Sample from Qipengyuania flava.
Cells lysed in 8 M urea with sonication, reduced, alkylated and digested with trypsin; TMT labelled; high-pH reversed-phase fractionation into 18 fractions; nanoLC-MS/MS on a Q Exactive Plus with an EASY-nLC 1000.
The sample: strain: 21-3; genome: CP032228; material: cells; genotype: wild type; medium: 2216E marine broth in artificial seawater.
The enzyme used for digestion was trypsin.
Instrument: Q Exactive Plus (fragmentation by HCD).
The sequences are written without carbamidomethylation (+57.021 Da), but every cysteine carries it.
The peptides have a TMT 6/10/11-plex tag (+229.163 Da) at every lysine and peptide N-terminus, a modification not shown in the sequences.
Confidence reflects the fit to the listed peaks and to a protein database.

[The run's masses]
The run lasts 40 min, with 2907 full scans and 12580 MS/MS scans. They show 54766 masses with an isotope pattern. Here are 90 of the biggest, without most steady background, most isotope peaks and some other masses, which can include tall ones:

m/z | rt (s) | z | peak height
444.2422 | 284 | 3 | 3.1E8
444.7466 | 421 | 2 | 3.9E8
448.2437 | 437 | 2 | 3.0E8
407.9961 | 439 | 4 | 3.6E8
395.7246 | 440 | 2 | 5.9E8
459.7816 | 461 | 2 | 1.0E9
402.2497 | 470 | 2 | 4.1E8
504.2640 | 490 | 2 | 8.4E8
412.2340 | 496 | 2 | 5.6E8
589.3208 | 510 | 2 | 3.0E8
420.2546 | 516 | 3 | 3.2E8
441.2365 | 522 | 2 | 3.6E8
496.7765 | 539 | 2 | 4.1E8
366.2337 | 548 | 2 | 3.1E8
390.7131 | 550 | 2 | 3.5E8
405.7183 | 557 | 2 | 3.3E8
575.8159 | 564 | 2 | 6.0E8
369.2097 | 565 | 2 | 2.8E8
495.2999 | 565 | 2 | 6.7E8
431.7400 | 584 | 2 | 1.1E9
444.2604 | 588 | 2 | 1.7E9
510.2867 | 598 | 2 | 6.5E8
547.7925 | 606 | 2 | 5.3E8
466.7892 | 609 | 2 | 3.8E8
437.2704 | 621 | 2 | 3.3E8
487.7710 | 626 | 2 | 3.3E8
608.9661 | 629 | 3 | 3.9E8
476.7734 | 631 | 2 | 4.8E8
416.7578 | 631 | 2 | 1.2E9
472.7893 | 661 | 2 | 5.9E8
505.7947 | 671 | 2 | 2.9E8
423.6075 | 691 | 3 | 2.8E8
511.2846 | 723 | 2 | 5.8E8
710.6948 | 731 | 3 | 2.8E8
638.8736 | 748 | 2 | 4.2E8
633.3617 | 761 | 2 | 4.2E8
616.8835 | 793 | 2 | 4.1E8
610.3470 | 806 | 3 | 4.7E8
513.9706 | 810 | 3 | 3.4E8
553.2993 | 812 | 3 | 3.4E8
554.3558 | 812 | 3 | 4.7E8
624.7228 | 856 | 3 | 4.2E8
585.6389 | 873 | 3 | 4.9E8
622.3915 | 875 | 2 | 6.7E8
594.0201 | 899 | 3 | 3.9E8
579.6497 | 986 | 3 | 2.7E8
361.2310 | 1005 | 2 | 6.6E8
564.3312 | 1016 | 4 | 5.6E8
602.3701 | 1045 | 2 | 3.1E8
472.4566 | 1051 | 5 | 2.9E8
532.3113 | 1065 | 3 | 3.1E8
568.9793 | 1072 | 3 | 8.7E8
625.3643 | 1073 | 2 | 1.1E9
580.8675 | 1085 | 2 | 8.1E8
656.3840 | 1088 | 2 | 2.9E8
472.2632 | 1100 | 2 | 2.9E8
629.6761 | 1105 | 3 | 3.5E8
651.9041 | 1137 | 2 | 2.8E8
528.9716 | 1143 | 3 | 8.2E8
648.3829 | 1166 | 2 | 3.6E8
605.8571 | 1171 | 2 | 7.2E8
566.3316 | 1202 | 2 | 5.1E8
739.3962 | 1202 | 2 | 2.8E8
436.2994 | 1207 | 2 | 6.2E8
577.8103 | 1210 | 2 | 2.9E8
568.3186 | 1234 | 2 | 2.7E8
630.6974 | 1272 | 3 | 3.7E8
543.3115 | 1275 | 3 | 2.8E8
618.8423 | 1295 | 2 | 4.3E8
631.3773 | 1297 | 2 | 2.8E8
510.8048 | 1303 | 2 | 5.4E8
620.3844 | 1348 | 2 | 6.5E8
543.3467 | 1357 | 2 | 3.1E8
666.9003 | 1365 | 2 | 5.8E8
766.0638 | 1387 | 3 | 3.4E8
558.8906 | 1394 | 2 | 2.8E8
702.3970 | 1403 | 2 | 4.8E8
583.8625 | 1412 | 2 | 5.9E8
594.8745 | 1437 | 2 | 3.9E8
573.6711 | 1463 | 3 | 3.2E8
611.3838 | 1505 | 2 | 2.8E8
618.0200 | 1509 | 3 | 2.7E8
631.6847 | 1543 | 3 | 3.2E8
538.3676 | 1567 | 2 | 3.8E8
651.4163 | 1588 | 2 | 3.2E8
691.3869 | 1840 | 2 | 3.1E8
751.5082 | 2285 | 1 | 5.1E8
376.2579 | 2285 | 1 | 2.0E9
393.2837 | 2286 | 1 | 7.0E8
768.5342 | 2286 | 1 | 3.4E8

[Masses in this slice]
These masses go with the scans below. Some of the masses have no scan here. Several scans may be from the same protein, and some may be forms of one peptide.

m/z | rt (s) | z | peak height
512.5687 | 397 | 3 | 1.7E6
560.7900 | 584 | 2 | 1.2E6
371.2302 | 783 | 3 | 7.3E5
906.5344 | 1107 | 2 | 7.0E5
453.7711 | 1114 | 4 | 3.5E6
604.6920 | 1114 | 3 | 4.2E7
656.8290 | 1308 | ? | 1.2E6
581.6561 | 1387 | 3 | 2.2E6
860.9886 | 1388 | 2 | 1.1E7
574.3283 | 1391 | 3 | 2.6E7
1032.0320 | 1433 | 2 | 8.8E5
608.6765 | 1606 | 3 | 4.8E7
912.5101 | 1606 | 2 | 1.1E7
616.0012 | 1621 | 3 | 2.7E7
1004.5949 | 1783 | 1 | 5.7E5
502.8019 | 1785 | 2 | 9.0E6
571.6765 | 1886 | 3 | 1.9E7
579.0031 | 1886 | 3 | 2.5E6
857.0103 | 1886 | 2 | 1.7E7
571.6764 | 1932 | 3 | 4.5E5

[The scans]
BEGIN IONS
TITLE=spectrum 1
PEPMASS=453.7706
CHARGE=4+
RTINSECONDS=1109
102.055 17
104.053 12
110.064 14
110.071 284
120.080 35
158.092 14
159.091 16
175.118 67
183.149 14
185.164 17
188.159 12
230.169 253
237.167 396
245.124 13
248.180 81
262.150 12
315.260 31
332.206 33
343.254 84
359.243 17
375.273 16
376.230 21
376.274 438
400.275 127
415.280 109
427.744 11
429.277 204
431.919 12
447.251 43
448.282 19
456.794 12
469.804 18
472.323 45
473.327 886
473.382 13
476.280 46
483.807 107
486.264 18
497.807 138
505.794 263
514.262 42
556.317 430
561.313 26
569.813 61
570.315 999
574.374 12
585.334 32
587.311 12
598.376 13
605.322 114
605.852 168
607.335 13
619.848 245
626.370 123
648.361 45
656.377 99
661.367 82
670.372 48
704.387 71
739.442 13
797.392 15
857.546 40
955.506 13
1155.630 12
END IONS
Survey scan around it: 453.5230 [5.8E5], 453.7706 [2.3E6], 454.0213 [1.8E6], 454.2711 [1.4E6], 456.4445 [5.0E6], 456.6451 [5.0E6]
Labelled peaks:
* 376.274 = y1 +K
* 473.327 = y2 +P
* 237.167 = y2 2+
* 574.374 = y3 +T
* 343.254 = b1 +L
* 400.275 = b2 +G
* 626.370 = b4 +PE
* 448.282 = b6 2+ +LR
* 505.794 = b7 2+ +D
* 570.315 = b8 2+ +E
* 619.848 = b9 2+ +V
* 670.372 = b10 2+ +T
* 585.334 = y8-NH3 2+
* 561.313 = b8-H2O 2+
* 661.367 = b10-H2O 2+
* 315.260 = a1
* 598.376 = a4
* 514.262 = internal ELRD
* 102.055 = immonium E
* 230.169 = tag ion
Sequences that fit:
- LGPELRDEVTPK (prob. 99%)

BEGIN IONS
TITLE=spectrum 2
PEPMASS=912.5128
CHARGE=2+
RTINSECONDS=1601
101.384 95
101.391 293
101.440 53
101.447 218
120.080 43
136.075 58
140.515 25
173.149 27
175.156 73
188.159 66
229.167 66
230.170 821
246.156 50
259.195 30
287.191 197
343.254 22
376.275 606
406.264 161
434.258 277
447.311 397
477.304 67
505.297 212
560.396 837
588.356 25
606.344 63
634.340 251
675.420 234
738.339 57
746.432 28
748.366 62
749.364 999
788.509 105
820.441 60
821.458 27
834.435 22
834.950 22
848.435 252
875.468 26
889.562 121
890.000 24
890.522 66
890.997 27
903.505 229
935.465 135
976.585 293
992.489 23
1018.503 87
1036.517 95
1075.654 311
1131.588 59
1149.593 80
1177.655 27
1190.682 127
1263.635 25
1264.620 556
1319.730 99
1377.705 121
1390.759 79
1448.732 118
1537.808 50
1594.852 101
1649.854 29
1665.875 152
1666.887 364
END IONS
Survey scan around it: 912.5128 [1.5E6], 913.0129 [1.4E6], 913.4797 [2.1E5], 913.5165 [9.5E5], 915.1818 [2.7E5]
Labelled peaks:
* 376.275 = y1 +K
* 447.311 = y2 +A
* 560.396 = y3 +L
* 675.420 = y4 +D
* 788.509 = y5 +L
* 889.562 = y6 +T
* 976.585 = y7 +S
* 1075.654 = y8 +V
* 1190.682 = y9 +D
* 1319.730 = y10 +E
* 1390.759 = y11 +A
* 287.191 = b1 +G
* 434.258 = b2 +F
* 505.297 = b3 +A
* 634.340 = b4 +E
* 749.364 = b5 +D
* 848.435 = b6 +V
* 935.465 = b7 +S
* 1036.517 = b8 +T
* 1149.593 = b9 +L
* 1264.620 = b10 +D
* 1377.705 = b11 +L
* 1448.732 = b12 +A
* 1018.503 = b8-H2O
* 1131.588 = b9-H2O
* 259.195 = a1
* 406.264 = a2
* 477.304 = a3
* 606.344 = a4
* 820.441 = a6
* 903.505 = p-H2O 2+
* 120.080 = immonium F
* 230.170 = tag ion
Sequences that fit:
- GFAEDVSTLDLAK (prob. 99%)

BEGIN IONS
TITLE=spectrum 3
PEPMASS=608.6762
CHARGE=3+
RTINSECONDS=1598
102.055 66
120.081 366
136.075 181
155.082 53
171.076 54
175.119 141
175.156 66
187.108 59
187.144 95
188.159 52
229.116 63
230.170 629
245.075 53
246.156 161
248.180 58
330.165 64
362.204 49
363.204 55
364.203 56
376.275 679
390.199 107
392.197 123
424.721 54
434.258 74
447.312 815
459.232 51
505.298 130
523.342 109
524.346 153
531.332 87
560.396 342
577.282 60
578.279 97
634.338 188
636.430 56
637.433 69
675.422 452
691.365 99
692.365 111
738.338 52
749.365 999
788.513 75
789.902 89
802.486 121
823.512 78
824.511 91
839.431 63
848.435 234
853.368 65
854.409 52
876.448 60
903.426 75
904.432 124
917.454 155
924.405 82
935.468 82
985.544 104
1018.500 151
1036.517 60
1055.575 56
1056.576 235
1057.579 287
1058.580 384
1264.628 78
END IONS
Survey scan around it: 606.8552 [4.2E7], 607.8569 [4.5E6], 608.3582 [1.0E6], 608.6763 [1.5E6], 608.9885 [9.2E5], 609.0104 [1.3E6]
The same neutral mass as scan 2, at another charge and at about the same time. The peaks in common include that scan's b7, b8, b10, y1, y2, y3, y4 and y5.
Labelled peaks:
* 376.275 = y1 +K
* 447.312 = y2 +A
* 560.396 = y3 +L
* 675.422 = y4 +D
* 788.513 = y5 +L
* 434.258 = b2 +GF
* 505.298 = b3 +A
* 634.338 = b4 +E
* 749.365 = b5 +D
* 848.435 = b6 +V
* 935.468 = b7 +S
* 1036.517 = b8 +T
* 1264.628 = b10 +LD
* 917.454 = b7-H2O
* 1018.500 = b8-H2O
* 187.108 = internal VS
* 229.116 = internal LD
* 245.075 = internal ED
* 330.165 = internal TLD
* 102.055 = immonium E
* 120.081 = immonium F
* 230.170 = tag ion
Sequences that fit:
- GFAEDVSTLDLAK (prob. 99%)

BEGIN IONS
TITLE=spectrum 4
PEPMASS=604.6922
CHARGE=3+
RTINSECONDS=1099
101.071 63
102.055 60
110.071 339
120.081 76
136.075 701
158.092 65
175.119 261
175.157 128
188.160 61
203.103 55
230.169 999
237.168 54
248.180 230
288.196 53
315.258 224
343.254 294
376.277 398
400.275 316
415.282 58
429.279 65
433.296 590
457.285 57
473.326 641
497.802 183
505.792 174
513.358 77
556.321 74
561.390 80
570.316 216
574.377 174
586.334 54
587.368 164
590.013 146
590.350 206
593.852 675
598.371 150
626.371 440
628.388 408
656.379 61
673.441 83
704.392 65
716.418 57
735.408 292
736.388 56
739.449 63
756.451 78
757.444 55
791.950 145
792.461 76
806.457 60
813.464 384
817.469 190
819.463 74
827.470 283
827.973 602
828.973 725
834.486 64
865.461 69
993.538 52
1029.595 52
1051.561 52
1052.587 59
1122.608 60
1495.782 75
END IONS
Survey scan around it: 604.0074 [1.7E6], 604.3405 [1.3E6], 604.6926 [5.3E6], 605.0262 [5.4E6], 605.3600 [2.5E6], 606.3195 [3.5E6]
The same neutral mass as scan 1, in a different charge state and at about the same time. The peaks in common include scan 1's b2, b4, b7 2+, b8 2+, y1, y2, y2 2+ and y3.
Labelled peaks:
* 376.277 = y1 +K
* 473.326 = y2 +P
* 237.168 = y2 2+
* 574.377 = y3 +T
* 673.441 = y4 +V
* 593.852 = y8 2+
* 735.408 = y11 2+ +GPE
* 343.254 = b1 +L
* 400.275 = b2 +G
* 626.371 = b4 +PE
* 739.449 = b5 +L
* 505.792 = b7 2+ +RD
* 570.316 = b8 2+ +E
* 993.538 = b7-NH3
* 1122.608 = b8-NH3
* 315.258 = a1
* 598.371 = a4
* 102.055 = immonium E
* 230.169 = tag ion
Sequences that fit:
- LGPELRDEVTPK (prob. 99%)

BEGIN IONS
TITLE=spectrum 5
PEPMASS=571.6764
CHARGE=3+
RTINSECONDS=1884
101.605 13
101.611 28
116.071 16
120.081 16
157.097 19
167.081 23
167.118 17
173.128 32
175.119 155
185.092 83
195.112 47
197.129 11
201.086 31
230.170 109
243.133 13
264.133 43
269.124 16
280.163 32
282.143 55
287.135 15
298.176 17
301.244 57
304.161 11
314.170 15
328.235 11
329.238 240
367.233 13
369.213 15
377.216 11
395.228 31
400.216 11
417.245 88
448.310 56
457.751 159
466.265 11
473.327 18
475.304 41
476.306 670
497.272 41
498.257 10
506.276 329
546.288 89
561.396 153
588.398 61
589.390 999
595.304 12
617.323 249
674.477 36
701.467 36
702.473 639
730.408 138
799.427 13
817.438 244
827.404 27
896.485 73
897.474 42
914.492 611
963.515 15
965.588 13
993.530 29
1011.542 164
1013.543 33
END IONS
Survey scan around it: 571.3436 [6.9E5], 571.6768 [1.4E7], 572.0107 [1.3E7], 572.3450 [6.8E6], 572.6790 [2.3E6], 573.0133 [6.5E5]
Labelled peaks:
* 175.119 = y1 +R
* 304.161 = y2 +E
* 417.245 = y3 +L
* 546.288 = y4 +E
* 617.323 = y5 +A
* 730.408 = y6 +I
* 817.438 = y7 +S
* 914.492 = y8 +P
* 457.751 = y8 2+
* 1011.542 = y9 +P
* 506.276 = y9 2+
* 329.238 = b1 +V
* 476.306 = b2 +F
* 589.390 = b3 +I
* 702.473 = b4 +L
* 287.135 = y2-NH3
* 400.216 = y3-NH3
* 799.427 = y7-H2O
* 896.485 = y8-H2O
* 897.474 = y8-NH3
* 993.530 = y9-H2O
* 497.272 = y9-H2O 2+
* 301.244 = a1
* 448.310 = a2
* 561.396 = a3
* 674.477 = a4
* 157.097 = internal PS-CO
* 167.081 = internal PS-H2O
* 167.118 = internal PP-CO
* 185.092 = internal PS
* 195.112 = internal PP
* 201.086 = internal AE
* 243.133 = internal EL
* 264.133 = internal PPS-H2O
* 280.163 = internal PSI-H2O
* 282.143 = internal PPS
* 298.176 = internal PSI
* 314.170 = internal IAE
* 369.213 = internal PSIA
* 395.228 = internal LPPS
* 466.265 = internal PPSIA
* 498.257 = internal PSIAE
* 595.304 = internal PPSIAE
* 120.081 = immonium F
* 230.170 = tag ion
Sequences that fit:
- VFILPPSIAELER (prob. 99%)

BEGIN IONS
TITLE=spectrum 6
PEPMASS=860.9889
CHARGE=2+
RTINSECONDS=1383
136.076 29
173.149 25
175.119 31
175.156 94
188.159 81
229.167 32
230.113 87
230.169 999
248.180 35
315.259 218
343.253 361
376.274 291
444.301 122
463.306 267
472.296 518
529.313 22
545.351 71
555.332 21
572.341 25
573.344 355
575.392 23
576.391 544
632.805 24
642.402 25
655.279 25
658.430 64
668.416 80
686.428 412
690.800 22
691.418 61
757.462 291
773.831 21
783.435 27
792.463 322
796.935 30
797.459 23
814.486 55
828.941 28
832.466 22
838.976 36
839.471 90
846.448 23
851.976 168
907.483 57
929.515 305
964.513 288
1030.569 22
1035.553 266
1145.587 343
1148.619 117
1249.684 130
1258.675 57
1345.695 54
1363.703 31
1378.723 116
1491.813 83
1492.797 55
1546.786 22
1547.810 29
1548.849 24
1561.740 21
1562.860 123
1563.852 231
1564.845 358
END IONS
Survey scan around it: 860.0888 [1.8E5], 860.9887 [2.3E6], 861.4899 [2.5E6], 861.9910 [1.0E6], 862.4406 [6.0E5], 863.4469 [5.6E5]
Labelled peaks:
* 376.274 = y1 +K
* 463.306 = y2 +S
* 576.391 = y3 +L
* 691.418 = y4 +D
* 792.463 = y5 +T
* 907.483 = y6 +D
* 964.513 = y7 +G
* 1035.553 = y8 +A
* 1148.619 = y9 +L
* 1249.684 = y10 +T
* 1378.723 = y11 +E
* 343.253 = b1 +L
* 472.296 = b2 +E
* 573.344 = b3 +T
* 686.428 = b4 +L
* 757.462 = b5 +A
* 814.486 = b6 +G
* 929.515 = b7 +D
* 1030.569 = b8 +T
* 1145.587 = b9 +D
* 1258.675 = b10 +L
* 1345.695 = b11 +S
* 555.332 = b3-H2O
* 668.416 = b4-H2O
* 315.259 = a1
* 444.301 = a2
* 545.351 = a3
* 658.430 = a4
* 851.976 = p-H2O 2+
* 230.169 = tag ion
Sequences that fit:
- LETLAGDTDLSK (prob. 99%)

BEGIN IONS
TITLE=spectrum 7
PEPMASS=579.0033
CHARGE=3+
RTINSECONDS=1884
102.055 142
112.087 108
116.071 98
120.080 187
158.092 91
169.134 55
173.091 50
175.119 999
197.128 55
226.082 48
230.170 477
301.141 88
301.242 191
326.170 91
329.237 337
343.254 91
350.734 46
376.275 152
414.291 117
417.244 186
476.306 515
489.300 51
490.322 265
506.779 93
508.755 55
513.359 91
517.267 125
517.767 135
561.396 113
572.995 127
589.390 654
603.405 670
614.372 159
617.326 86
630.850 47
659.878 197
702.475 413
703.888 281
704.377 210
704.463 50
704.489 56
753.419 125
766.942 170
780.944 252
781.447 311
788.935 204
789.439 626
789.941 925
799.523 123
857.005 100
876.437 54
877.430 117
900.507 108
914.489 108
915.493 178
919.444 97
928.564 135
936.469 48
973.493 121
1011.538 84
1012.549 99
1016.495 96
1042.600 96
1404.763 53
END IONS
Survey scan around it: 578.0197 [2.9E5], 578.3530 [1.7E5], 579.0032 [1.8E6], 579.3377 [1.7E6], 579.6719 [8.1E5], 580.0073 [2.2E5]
Compared with scan 5, the neutral mass is about 21.98 Da heavier. Shared peaks include that scan's b1, b2, b3, b4, y1 and y3. Shifted by that mass, divided by the ion's charge: scan 5's y8 to 936.469, y9 2+ to 517.267.
Labelled peaks:
* 175.119 = y1 +R
* 417.244 = y3 +LE
* 936.469 = y8
* 517.267 = y9 2+ +P
* 703.888 = y12 2+ +FIL
* 329.237 = b1 +V
* 476.306 = b2 +F
* 589.390 = b3 +I
* 702.475 = b4 +L
* 799.523 = b5 +P
* 158.092 = y1-NH3
* 919.444 = y8-NH3
* 1016.495 = y9-NH3
* 508.755 = y9-NH3 2+
* 301.242 = a1
* 561.396 = a3
* 572.995 = p-H2O 3+
* 102.055 = immonium E
* 112.087 = immonium R-NH3
* 120.080 = immonium F
* 230.170 = tag ion
* 517.767 = y9 2+ isotope
Sequences that fit:
- VFILPPSIAELER with a sodium ion in place of a proton (+21.982 Da) (unlocalised) (prob. 90%)

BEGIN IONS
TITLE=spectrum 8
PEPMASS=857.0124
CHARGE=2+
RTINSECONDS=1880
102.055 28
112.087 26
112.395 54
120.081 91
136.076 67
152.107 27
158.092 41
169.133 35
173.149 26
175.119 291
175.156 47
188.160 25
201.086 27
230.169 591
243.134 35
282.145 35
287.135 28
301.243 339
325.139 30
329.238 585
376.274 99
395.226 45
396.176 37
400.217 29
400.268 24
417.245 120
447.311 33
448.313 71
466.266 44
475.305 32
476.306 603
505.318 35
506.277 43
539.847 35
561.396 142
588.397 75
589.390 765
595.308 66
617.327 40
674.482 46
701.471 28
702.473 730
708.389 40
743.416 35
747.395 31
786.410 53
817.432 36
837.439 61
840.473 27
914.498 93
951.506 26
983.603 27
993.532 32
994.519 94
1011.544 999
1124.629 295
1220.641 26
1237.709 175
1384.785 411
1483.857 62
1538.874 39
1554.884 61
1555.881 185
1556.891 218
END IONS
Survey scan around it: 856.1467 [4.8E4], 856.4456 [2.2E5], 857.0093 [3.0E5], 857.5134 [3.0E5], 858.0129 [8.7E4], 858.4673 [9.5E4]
The same neutral mass as scan 5, at another charge and at about the same time. Shared peaks include scan 5's b4, y1, y3, y5, y7, y8, y9 and y9 2+.
Labelled peaks:
* 175.119 = y1 +R
* 417.245 = y3 +LE
* 617.327 = y5 +AE
* 817.432 = y7 +SI
* 914.498 = y8 +P
* 1011.544 = y9 +P
* 506.277 = y9 2+
* 1124.629 = y10 +L
* 1237.709 = y11 +I
* 1384.785 = y12 +F
* 329.238 = b1 +V
* 476.306 = b2 +F
* 589.390 = b3 +I
* 702.473 = b4 +L
* 983.603 = b7 +PPS
* 158.092 = y1-NH3
* 287.135 = y2-NH3
* 400.217 = y3-NH3
* 993.532 = y9-H2O
* 994.519 = y9-NH3
* 301.243 = a1
* 448.313 = a2
* 561.396 = a3
* 674.482 = a4
* 201.086 = internal AE
* 243.134 = internal EL
* 282.145 = internal PPS
* 395.226 = internal LPPS
* 466.266 = internal PPSIA
* 595.308 = internal PPSIAE
* 102.055 = immonium E
* 112.087 = immonium R-NH3
* 120.081 = immonium F
* 230.169 = tag ion
Sequences that fit:
- VFILPPSIAELER (prob. 99%)

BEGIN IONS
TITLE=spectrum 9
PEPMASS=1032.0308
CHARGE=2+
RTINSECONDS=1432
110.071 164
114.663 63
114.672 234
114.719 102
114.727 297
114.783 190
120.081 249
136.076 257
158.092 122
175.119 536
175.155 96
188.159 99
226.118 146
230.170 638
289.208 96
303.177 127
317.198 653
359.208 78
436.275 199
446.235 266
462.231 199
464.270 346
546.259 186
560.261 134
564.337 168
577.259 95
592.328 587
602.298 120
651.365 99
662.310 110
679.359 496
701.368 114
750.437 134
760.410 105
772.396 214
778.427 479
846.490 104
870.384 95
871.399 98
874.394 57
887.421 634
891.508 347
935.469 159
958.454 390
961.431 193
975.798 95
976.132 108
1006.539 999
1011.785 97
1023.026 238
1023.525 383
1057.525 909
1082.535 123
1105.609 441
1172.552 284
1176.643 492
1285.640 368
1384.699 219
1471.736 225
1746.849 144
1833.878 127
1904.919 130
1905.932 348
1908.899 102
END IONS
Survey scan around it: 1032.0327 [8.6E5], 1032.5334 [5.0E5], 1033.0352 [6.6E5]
Labelled peaks:
* 175.119 = y1 +R
* 446.235 = y4 +EAA
* 662.310 = y6 +SE
* 887.421 = y8 +PQ
* 958.454 = y9 +A
* 1057.525 = y10 +V
* 1172.552 = y11 +D
* 1285.640 = y12 +L
* 1384.699 = y13 +V
* 1471.736 = y14 +S
* 317.198 = b1 +S
* 464.270 = b2 +F
* 592.328 = b3 +Q
* 679.359 = b4 +S
* 778.427 = b5 +V
* 891.508 = b6 +L
* 1006.539 = b7 +D
* 1105.609 = b8 +V
* 1176.643 = b9 +A
* 158.092 = y1-NH3
* 760.410 = b5-H2O
* 289.208 = a1
* 436.275 = a2
* 564.337 = a3
* 651.365 = a4
* 750.437 = a5
* 1023.026 = p-H2O 2+
* 1023.525 = p-NH3 2+
* 226.118 = internal PQ
* 462.231 = internal FQSV
* 120.081 = immonium F
* 230.170 = tag ion
Sequences that fit:
- SFQSVLDVAPQSEEAAR (prob. 99%)

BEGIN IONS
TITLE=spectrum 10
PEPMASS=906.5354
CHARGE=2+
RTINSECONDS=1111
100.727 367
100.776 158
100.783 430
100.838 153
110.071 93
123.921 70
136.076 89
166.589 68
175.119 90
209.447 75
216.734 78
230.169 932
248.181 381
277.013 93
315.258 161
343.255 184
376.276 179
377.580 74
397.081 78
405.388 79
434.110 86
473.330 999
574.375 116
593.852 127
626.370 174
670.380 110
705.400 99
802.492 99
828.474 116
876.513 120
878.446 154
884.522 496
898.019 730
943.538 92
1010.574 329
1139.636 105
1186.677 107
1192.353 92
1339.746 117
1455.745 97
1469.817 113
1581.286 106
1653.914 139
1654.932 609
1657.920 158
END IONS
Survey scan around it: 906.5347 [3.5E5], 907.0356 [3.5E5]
Same neutral mass as scan 4, in a different charge state and at about the same time. The peaks in common include scan 4's b1, b4, y1, y2, y3 and y8 2+.
Labelled peaks:
* 376.276 = y1 +K
* 473.330 = y2 +P
* 574.375 = y3 +T
* 802.492 = y5 +EV
* 1186.677 = y8 +LRD
* 593.852 = y8 2+
* 1469.817 = y11 +GPE
* 343.255 = b1 +L
* 626.370 = b4 +GPE
* 1010.574 = b7 +LRD
* 1139.636 = b8 +E
* 1339.746 = b10 +VT
* 670.380 = b10 2+
* 315.258 = a1
* 898.019 = p-NH3 2+
* 230.169 = tag ion
Sequences that fit:
- LGPELRDEVTPK (prob. 99%)

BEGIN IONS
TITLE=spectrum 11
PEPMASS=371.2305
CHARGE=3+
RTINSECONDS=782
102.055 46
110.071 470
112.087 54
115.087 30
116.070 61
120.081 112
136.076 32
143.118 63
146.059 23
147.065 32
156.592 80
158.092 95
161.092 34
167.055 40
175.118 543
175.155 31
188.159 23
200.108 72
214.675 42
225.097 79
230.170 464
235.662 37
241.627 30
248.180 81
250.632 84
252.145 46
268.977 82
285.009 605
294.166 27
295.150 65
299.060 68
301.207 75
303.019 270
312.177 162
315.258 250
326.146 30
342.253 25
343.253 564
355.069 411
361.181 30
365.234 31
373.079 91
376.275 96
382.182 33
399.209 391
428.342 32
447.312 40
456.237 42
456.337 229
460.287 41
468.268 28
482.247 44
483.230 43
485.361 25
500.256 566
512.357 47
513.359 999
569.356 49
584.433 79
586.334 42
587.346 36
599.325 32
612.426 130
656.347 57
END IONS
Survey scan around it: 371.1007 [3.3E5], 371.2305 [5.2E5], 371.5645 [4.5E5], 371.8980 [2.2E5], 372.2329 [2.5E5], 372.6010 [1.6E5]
Labelled peaks:
* 175.118 = y1 +R
* 312.177 = y2 +H
* 156.592 = y2 2+
* 399.209 = y3 +S
* 200.108 = y3 2+
* 500.256 = y4 +T
* 250.632 = y4 2+
* 599.325 = y5 +V
* 656.347 = y6 +G
* 343.253 = b1 +I
* 456.337 = b2 +I
* 513.359 = b3 +G
* 612.426 = b4 +V
* 158.092 = y1-NH3
* 294.166 = y2-H2O
* 295.150 = y2-NH3
* 382.182 = y3-NH3
* 482.247 = y4-H2O
* 483.230 = y4-NH3
* 241.627 = y4-H2O 2+
* 315.258 = a1
* 428.342 = a2
* 485.361 = a3
* 584.433 = a4
* 225.097 = internal SH
* 326.146 = internal TSH
* 110.071 = immonium H
* 112.087 = immonium R-NH3
* 230.170 = tag ion
Sequences that fit:
- IIGVTSHR (prob. 99%)

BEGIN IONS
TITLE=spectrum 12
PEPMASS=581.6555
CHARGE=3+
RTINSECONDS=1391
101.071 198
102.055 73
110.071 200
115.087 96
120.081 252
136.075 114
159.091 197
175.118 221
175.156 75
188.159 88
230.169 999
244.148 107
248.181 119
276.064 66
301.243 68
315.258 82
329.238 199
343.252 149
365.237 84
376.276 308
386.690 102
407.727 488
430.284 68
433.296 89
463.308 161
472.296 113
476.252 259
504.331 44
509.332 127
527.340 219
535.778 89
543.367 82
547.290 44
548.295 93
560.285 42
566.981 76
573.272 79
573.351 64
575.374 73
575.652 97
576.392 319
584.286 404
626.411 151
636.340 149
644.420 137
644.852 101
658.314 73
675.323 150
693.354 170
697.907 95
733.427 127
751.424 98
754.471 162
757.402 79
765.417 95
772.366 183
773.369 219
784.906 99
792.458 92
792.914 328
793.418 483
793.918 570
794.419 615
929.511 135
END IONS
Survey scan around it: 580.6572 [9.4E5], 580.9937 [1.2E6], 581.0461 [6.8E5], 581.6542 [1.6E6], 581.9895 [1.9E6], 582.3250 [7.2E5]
Compared with scan 6, this peptide measures about 21.98 Da heavier. The peaks in common include scan 6's b1, b2, b3, b7, y1, y2 and y3.
Labelled peaks:
* 376.276 = y1 +K
* 463.308 = y2 +S
* 576.392 = y3 +L
* 407.727 = y5 2+ +TD[Cation:Na]
* 636.340 = y10 2+
* 343.252 = b1 +L
* 472.296 = b2 +E
* 573.351 = b3 +T
* 929.511 = b7
* 315.258 = a1
* 575.652 = p-H2O 3+
* 102.055 = immonium E
* 230.169 = tag ion
Sequences that fit:
- LETLAGDTDLSK and a sodium ion in place of a proton (+21.982 Da), position not fixed by the fragments (prob. 90%)

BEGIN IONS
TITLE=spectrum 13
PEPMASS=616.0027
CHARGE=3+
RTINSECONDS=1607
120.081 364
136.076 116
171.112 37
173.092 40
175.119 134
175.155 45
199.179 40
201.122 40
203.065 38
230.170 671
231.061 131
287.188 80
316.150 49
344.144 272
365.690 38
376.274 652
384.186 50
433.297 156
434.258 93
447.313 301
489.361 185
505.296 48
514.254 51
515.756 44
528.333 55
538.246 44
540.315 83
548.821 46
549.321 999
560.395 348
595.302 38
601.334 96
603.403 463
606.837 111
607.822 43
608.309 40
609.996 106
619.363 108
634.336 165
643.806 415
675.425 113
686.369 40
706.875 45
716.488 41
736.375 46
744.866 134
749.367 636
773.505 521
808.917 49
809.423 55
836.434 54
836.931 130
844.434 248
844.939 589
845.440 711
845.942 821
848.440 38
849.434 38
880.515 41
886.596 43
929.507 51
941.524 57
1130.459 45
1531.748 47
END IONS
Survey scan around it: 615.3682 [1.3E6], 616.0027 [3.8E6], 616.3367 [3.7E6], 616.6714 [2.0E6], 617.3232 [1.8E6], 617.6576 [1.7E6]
Compared with scan 2, the neutral mass is about 21.98 Da heavier. The peaks in common include scan 2's b2, b3, b4, b5, b6, y1, y2 and y3.
Labelled peaks:
* 376.274 = y1 +K
* 447.313 = y2 +A
* 560.395 = y3 +L
* 549.321 = y8 2+
* 606.837 = y9 2+ +D
* 706.875 = y11 2+ +AE
* 287.188 = b1 +G
* 434.258 = b2 +F
* 505.296 = b3 +A
* 634.336 = b4 +E
* 749.367 = b5 +D
* 848.440 = b6 +V
* 540.315 = y8-H2O 2+
* 609.996 = p-H2O 3+
* 344.144 = internal EDV
* 120.081 = immonium F
* 230.170 = tag ion
Sequences that fit:
- GFAEDVSTLDLAK with a sodium ion in place of a proton (+21.982 Da) (unlocalised) (prob. 90%)

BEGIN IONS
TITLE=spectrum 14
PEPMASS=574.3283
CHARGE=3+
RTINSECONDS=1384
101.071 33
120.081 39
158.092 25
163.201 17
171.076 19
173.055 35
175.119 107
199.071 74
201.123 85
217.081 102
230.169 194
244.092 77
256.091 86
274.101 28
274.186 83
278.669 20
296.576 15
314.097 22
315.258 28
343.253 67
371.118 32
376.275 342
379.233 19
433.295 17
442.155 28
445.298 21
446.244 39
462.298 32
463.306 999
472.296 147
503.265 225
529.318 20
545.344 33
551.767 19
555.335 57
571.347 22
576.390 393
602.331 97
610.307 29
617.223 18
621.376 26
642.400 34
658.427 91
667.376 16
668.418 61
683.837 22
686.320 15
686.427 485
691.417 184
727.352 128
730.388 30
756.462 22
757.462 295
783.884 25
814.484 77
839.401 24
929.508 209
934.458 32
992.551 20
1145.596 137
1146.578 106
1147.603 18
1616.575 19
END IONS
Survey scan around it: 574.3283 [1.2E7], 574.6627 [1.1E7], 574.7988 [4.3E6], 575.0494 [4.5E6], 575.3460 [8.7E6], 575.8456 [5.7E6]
The same neutral mass as scan 6, at another charge and at about the same time. The peaks in common include scan 6's b5, b6, b7, b9, y1, y2, y3 and y4.
Labelled peaks:
* 376.275 = y1 +K
* 463.306 = y2 +S
* 576.390 = y3 +L
* 691.417 = y4 +D
* 343.253 = b1 +L
* 472.296 = b2 +E
* 686.427 = b4 +TL
* 757.462 = b5 +A
* 814.484 = b6 +G
* 929.508 = b7 +D
* 1145.596 = b9 +TD
* 445.298 = y2-H2O
* 555.335 = b3-H2O
* 668.418 = b4-H2O
* 315.258 = a1
* 545.344 = a3
* 658.427 = a4
* 173.055 = internal GD
* 199.071 = internal DT-H2O
* 201.123 = internal LS
* 217.081 = internal DT
* 244.092 = internal AGD
* 256.091 = internal GDT-H2O
* 274.101 = internal GDT
* 230.169 = tag ion
Sequences that fit:
- LETLAGDTDLSK (prob. 99%)

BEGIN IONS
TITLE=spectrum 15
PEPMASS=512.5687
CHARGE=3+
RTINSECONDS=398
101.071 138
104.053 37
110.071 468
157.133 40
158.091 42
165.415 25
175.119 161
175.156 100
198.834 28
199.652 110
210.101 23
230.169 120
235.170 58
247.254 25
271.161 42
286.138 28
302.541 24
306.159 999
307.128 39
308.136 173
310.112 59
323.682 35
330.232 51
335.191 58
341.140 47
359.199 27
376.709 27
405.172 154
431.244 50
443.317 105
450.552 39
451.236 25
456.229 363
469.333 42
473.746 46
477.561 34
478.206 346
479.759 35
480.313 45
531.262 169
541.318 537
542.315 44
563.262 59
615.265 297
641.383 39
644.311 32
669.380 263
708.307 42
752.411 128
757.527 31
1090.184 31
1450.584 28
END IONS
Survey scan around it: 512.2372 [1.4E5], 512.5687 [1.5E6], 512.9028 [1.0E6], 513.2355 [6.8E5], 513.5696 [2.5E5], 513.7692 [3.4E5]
Labelled peaks: no assignments
Sequences that fit: no peptide assigned

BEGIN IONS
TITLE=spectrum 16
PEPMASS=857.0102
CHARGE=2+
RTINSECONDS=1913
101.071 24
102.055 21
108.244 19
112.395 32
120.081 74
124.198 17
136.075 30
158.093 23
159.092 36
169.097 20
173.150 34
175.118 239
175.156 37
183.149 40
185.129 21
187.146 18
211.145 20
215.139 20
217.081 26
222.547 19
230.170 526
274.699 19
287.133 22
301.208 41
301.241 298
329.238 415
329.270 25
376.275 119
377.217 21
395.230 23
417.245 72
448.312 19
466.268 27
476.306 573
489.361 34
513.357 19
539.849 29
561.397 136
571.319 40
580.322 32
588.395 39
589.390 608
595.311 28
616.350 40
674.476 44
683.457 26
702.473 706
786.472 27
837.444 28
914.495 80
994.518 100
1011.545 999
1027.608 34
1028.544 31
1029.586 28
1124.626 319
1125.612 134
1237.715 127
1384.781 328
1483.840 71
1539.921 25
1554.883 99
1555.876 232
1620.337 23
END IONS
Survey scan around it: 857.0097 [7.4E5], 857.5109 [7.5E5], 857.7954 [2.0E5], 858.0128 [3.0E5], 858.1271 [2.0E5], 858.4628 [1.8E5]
Same neutral mass as scan 5, at another charge and at about the same time. Recurring here: scan 5's b1, b2, b3, b4, y1, y3, y8 and y9.
Labelled peaks:
* 175.118 = y1 +R
* 417.245 = y3 +LE
* 914.495 = y8
* 1011.545 = y9 +P
* 1124.626 = y10 +L
* 1237.715 = y11 +I
* 1384.781 = y12 +F
* 329.238 = b1 +V
* 476.306 = b2 +F
* 589.390 = b3 +I
* 702.473 = b4 +L
* 158.093 = y1-NH3
* 287.133 = y2-NH3
* 994.518 = y9-NH3
* 301.241 = a1
* 448.312 = a2
* 561.397 = a3
* 674.476 = a4
* 183.149 = internal LP-CO
* 185.129 = internal IA
* 211.145 = internal LP
* 395.230 = internal LPPS
* 466.268 = internal PPSIA
* 595.311 = internal PPSIAE
* 102.055 = immonium E
* 120.081 = immonium F
* 230.170 = tag ion
Sequences that fit:
- VFILPPSIAELER (prob. 99%)

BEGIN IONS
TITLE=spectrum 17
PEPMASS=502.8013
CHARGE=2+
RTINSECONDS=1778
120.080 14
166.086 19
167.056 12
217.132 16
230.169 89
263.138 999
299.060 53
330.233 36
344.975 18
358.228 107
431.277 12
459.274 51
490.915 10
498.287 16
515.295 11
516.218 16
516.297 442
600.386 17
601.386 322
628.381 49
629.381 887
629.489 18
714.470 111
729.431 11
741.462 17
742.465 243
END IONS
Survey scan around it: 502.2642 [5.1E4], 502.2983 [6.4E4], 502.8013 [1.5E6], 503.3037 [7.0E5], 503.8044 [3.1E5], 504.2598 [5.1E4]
Labelled peaks:
* 166.086 = y1 +F
* 263.138 = y2 +P
* 358.228 = b1 +Q
* 459.274 = b2 +T
* 516.297 = b3 +G
* 629.381 = b4 +L
* 742.465 = b5 +I
* 498.287 = b3-H2O
* 330.233 = a1
* 431.277 = a2
* 601.386 = a4
* 714.470 = a5
* 120.080 = immonium F
* 230.169 = tag ion
Sequences that fit:
- QTGLIPF (prob. 99%)

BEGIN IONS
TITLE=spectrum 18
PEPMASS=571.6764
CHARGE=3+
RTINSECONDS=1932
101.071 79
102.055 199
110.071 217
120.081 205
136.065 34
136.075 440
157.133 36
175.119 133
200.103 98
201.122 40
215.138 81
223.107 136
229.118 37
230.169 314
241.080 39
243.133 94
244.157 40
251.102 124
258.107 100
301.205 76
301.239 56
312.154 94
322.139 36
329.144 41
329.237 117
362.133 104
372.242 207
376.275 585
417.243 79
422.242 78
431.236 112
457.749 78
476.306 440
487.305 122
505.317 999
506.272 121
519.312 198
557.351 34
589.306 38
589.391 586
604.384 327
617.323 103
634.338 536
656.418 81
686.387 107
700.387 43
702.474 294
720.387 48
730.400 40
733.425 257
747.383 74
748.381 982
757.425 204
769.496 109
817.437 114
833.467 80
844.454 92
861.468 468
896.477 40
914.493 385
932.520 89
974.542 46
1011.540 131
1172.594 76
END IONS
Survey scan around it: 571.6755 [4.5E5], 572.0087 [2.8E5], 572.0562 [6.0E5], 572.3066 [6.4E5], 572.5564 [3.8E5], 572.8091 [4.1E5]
The same precursor as scan 5. Recurring here: scan 5's y3, y5, y6, y7, y8, y8 2+, y9 and y9 2+.
Labelled peaks:
* 175.119 = y1 +R
* 417.243 = y3 +LE
* 617.323 = y5 +AE
* 730.400 = y6 +I
* 817.437 = y7 +S
* 914.493 = y8 +P
* 457.749 = y8 2+
* 1011.540 = y9 +P
* 506.272 = y9 2+
* 329.237 = b1 +V
* 476.306 = b2 +F
* 589.391 = b3 +I
* 702.474 = b4 +L
* 896.477 = y8-H2O
* 301.239 = a1
* 102.055 = immonium E
* 120.081 = immonium F
* 230.169 = tag ion
Sequences that fit:
- VFILPPSIAELER (prob. 99%)
Likely also present: AAFDNLLESYAQEVEK (4+, m/z 572.06): b2 372.242, y1 376.275, y2 505.317, b3 519.312, y3 604.384, b4 634.338, y4 733.425, b5 748.381, b6 861.468, y6 932.520, b7 974.542

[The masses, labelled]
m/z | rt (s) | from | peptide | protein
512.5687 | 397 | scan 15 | no label | -
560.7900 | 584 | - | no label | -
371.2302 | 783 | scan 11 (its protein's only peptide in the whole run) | IIGVTSHR | UDP-N-acetylglucosamine 2-epimerase (non-hydrolyzing) (A0A5P6N8P5) (rests on one peptide)
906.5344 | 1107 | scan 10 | LGPELRDEVTPK | hslU
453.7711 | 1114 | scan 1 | LGPELRDEVTPK | hslU
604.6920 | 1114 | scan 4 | LGPELRDEVTPK | hslU
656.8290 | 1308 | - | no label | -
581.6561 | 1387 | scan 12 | LETLAGDTDLSK + a sodium ion in place of a proton (+21.982 Da) (site open) | hslU
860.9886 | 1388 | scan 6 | LETLAGDTDLSK | hslU
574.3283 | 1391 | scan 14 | LETLAGDTDLSK | hslU
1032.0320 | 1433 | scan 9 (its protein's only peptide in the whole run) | SFQSVLDVAPQSEEAAR | Uncharacterized protein (A0A3T1CFB8) (rests on one peptide)
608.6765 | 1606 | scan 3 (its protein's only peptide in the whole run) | GFAEDVSTLDLAK | gcvPB (rests on one peptide)
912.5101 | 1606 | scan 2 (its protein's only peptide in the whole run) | GFAEDVSTLDLAK | gcvPB (rests on one peptide)
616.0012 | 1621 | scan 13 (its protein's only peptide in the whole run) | GFAEDVSTLDLAK and a sodium ion in place of a proton (+21.982 Da), position not fixed by the fragments | gcvPB (rests on one peptide)
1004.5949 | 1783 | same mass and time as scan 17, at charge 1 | QTGLIPF | gmk
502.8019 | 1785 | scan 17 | QTGLIPF | gmk
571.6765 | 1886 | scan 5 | VFILPPSIAELER | gmk
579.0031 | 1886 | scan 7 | VFILPPSIAELER plus a sodium ion in place of a proton (+21.982 Da), site not determined | gmk
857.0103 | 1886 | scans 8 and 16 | VFILPPSIAELER | gmk
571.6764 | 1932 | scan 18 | VFILPPSIAELER | gmk

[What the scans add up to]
- Scans 1, 4, 6, 10, 12 and 14: 2 peptides of ATP-dependent protease ATPase subunit HslU (hslU, A0A3T1CL19, Qipengyuania flava). These scans cover residues 40-51 and 418-429 of its 432 residues.
- Scans 5, 7, 8, 16, 17 and 18: 2 peptides of Guanylate kinase (gmk, A0A3T1CE10, Qipengyuania flava). These scans cover residues 131-143 and 203-209 of its 215 residues.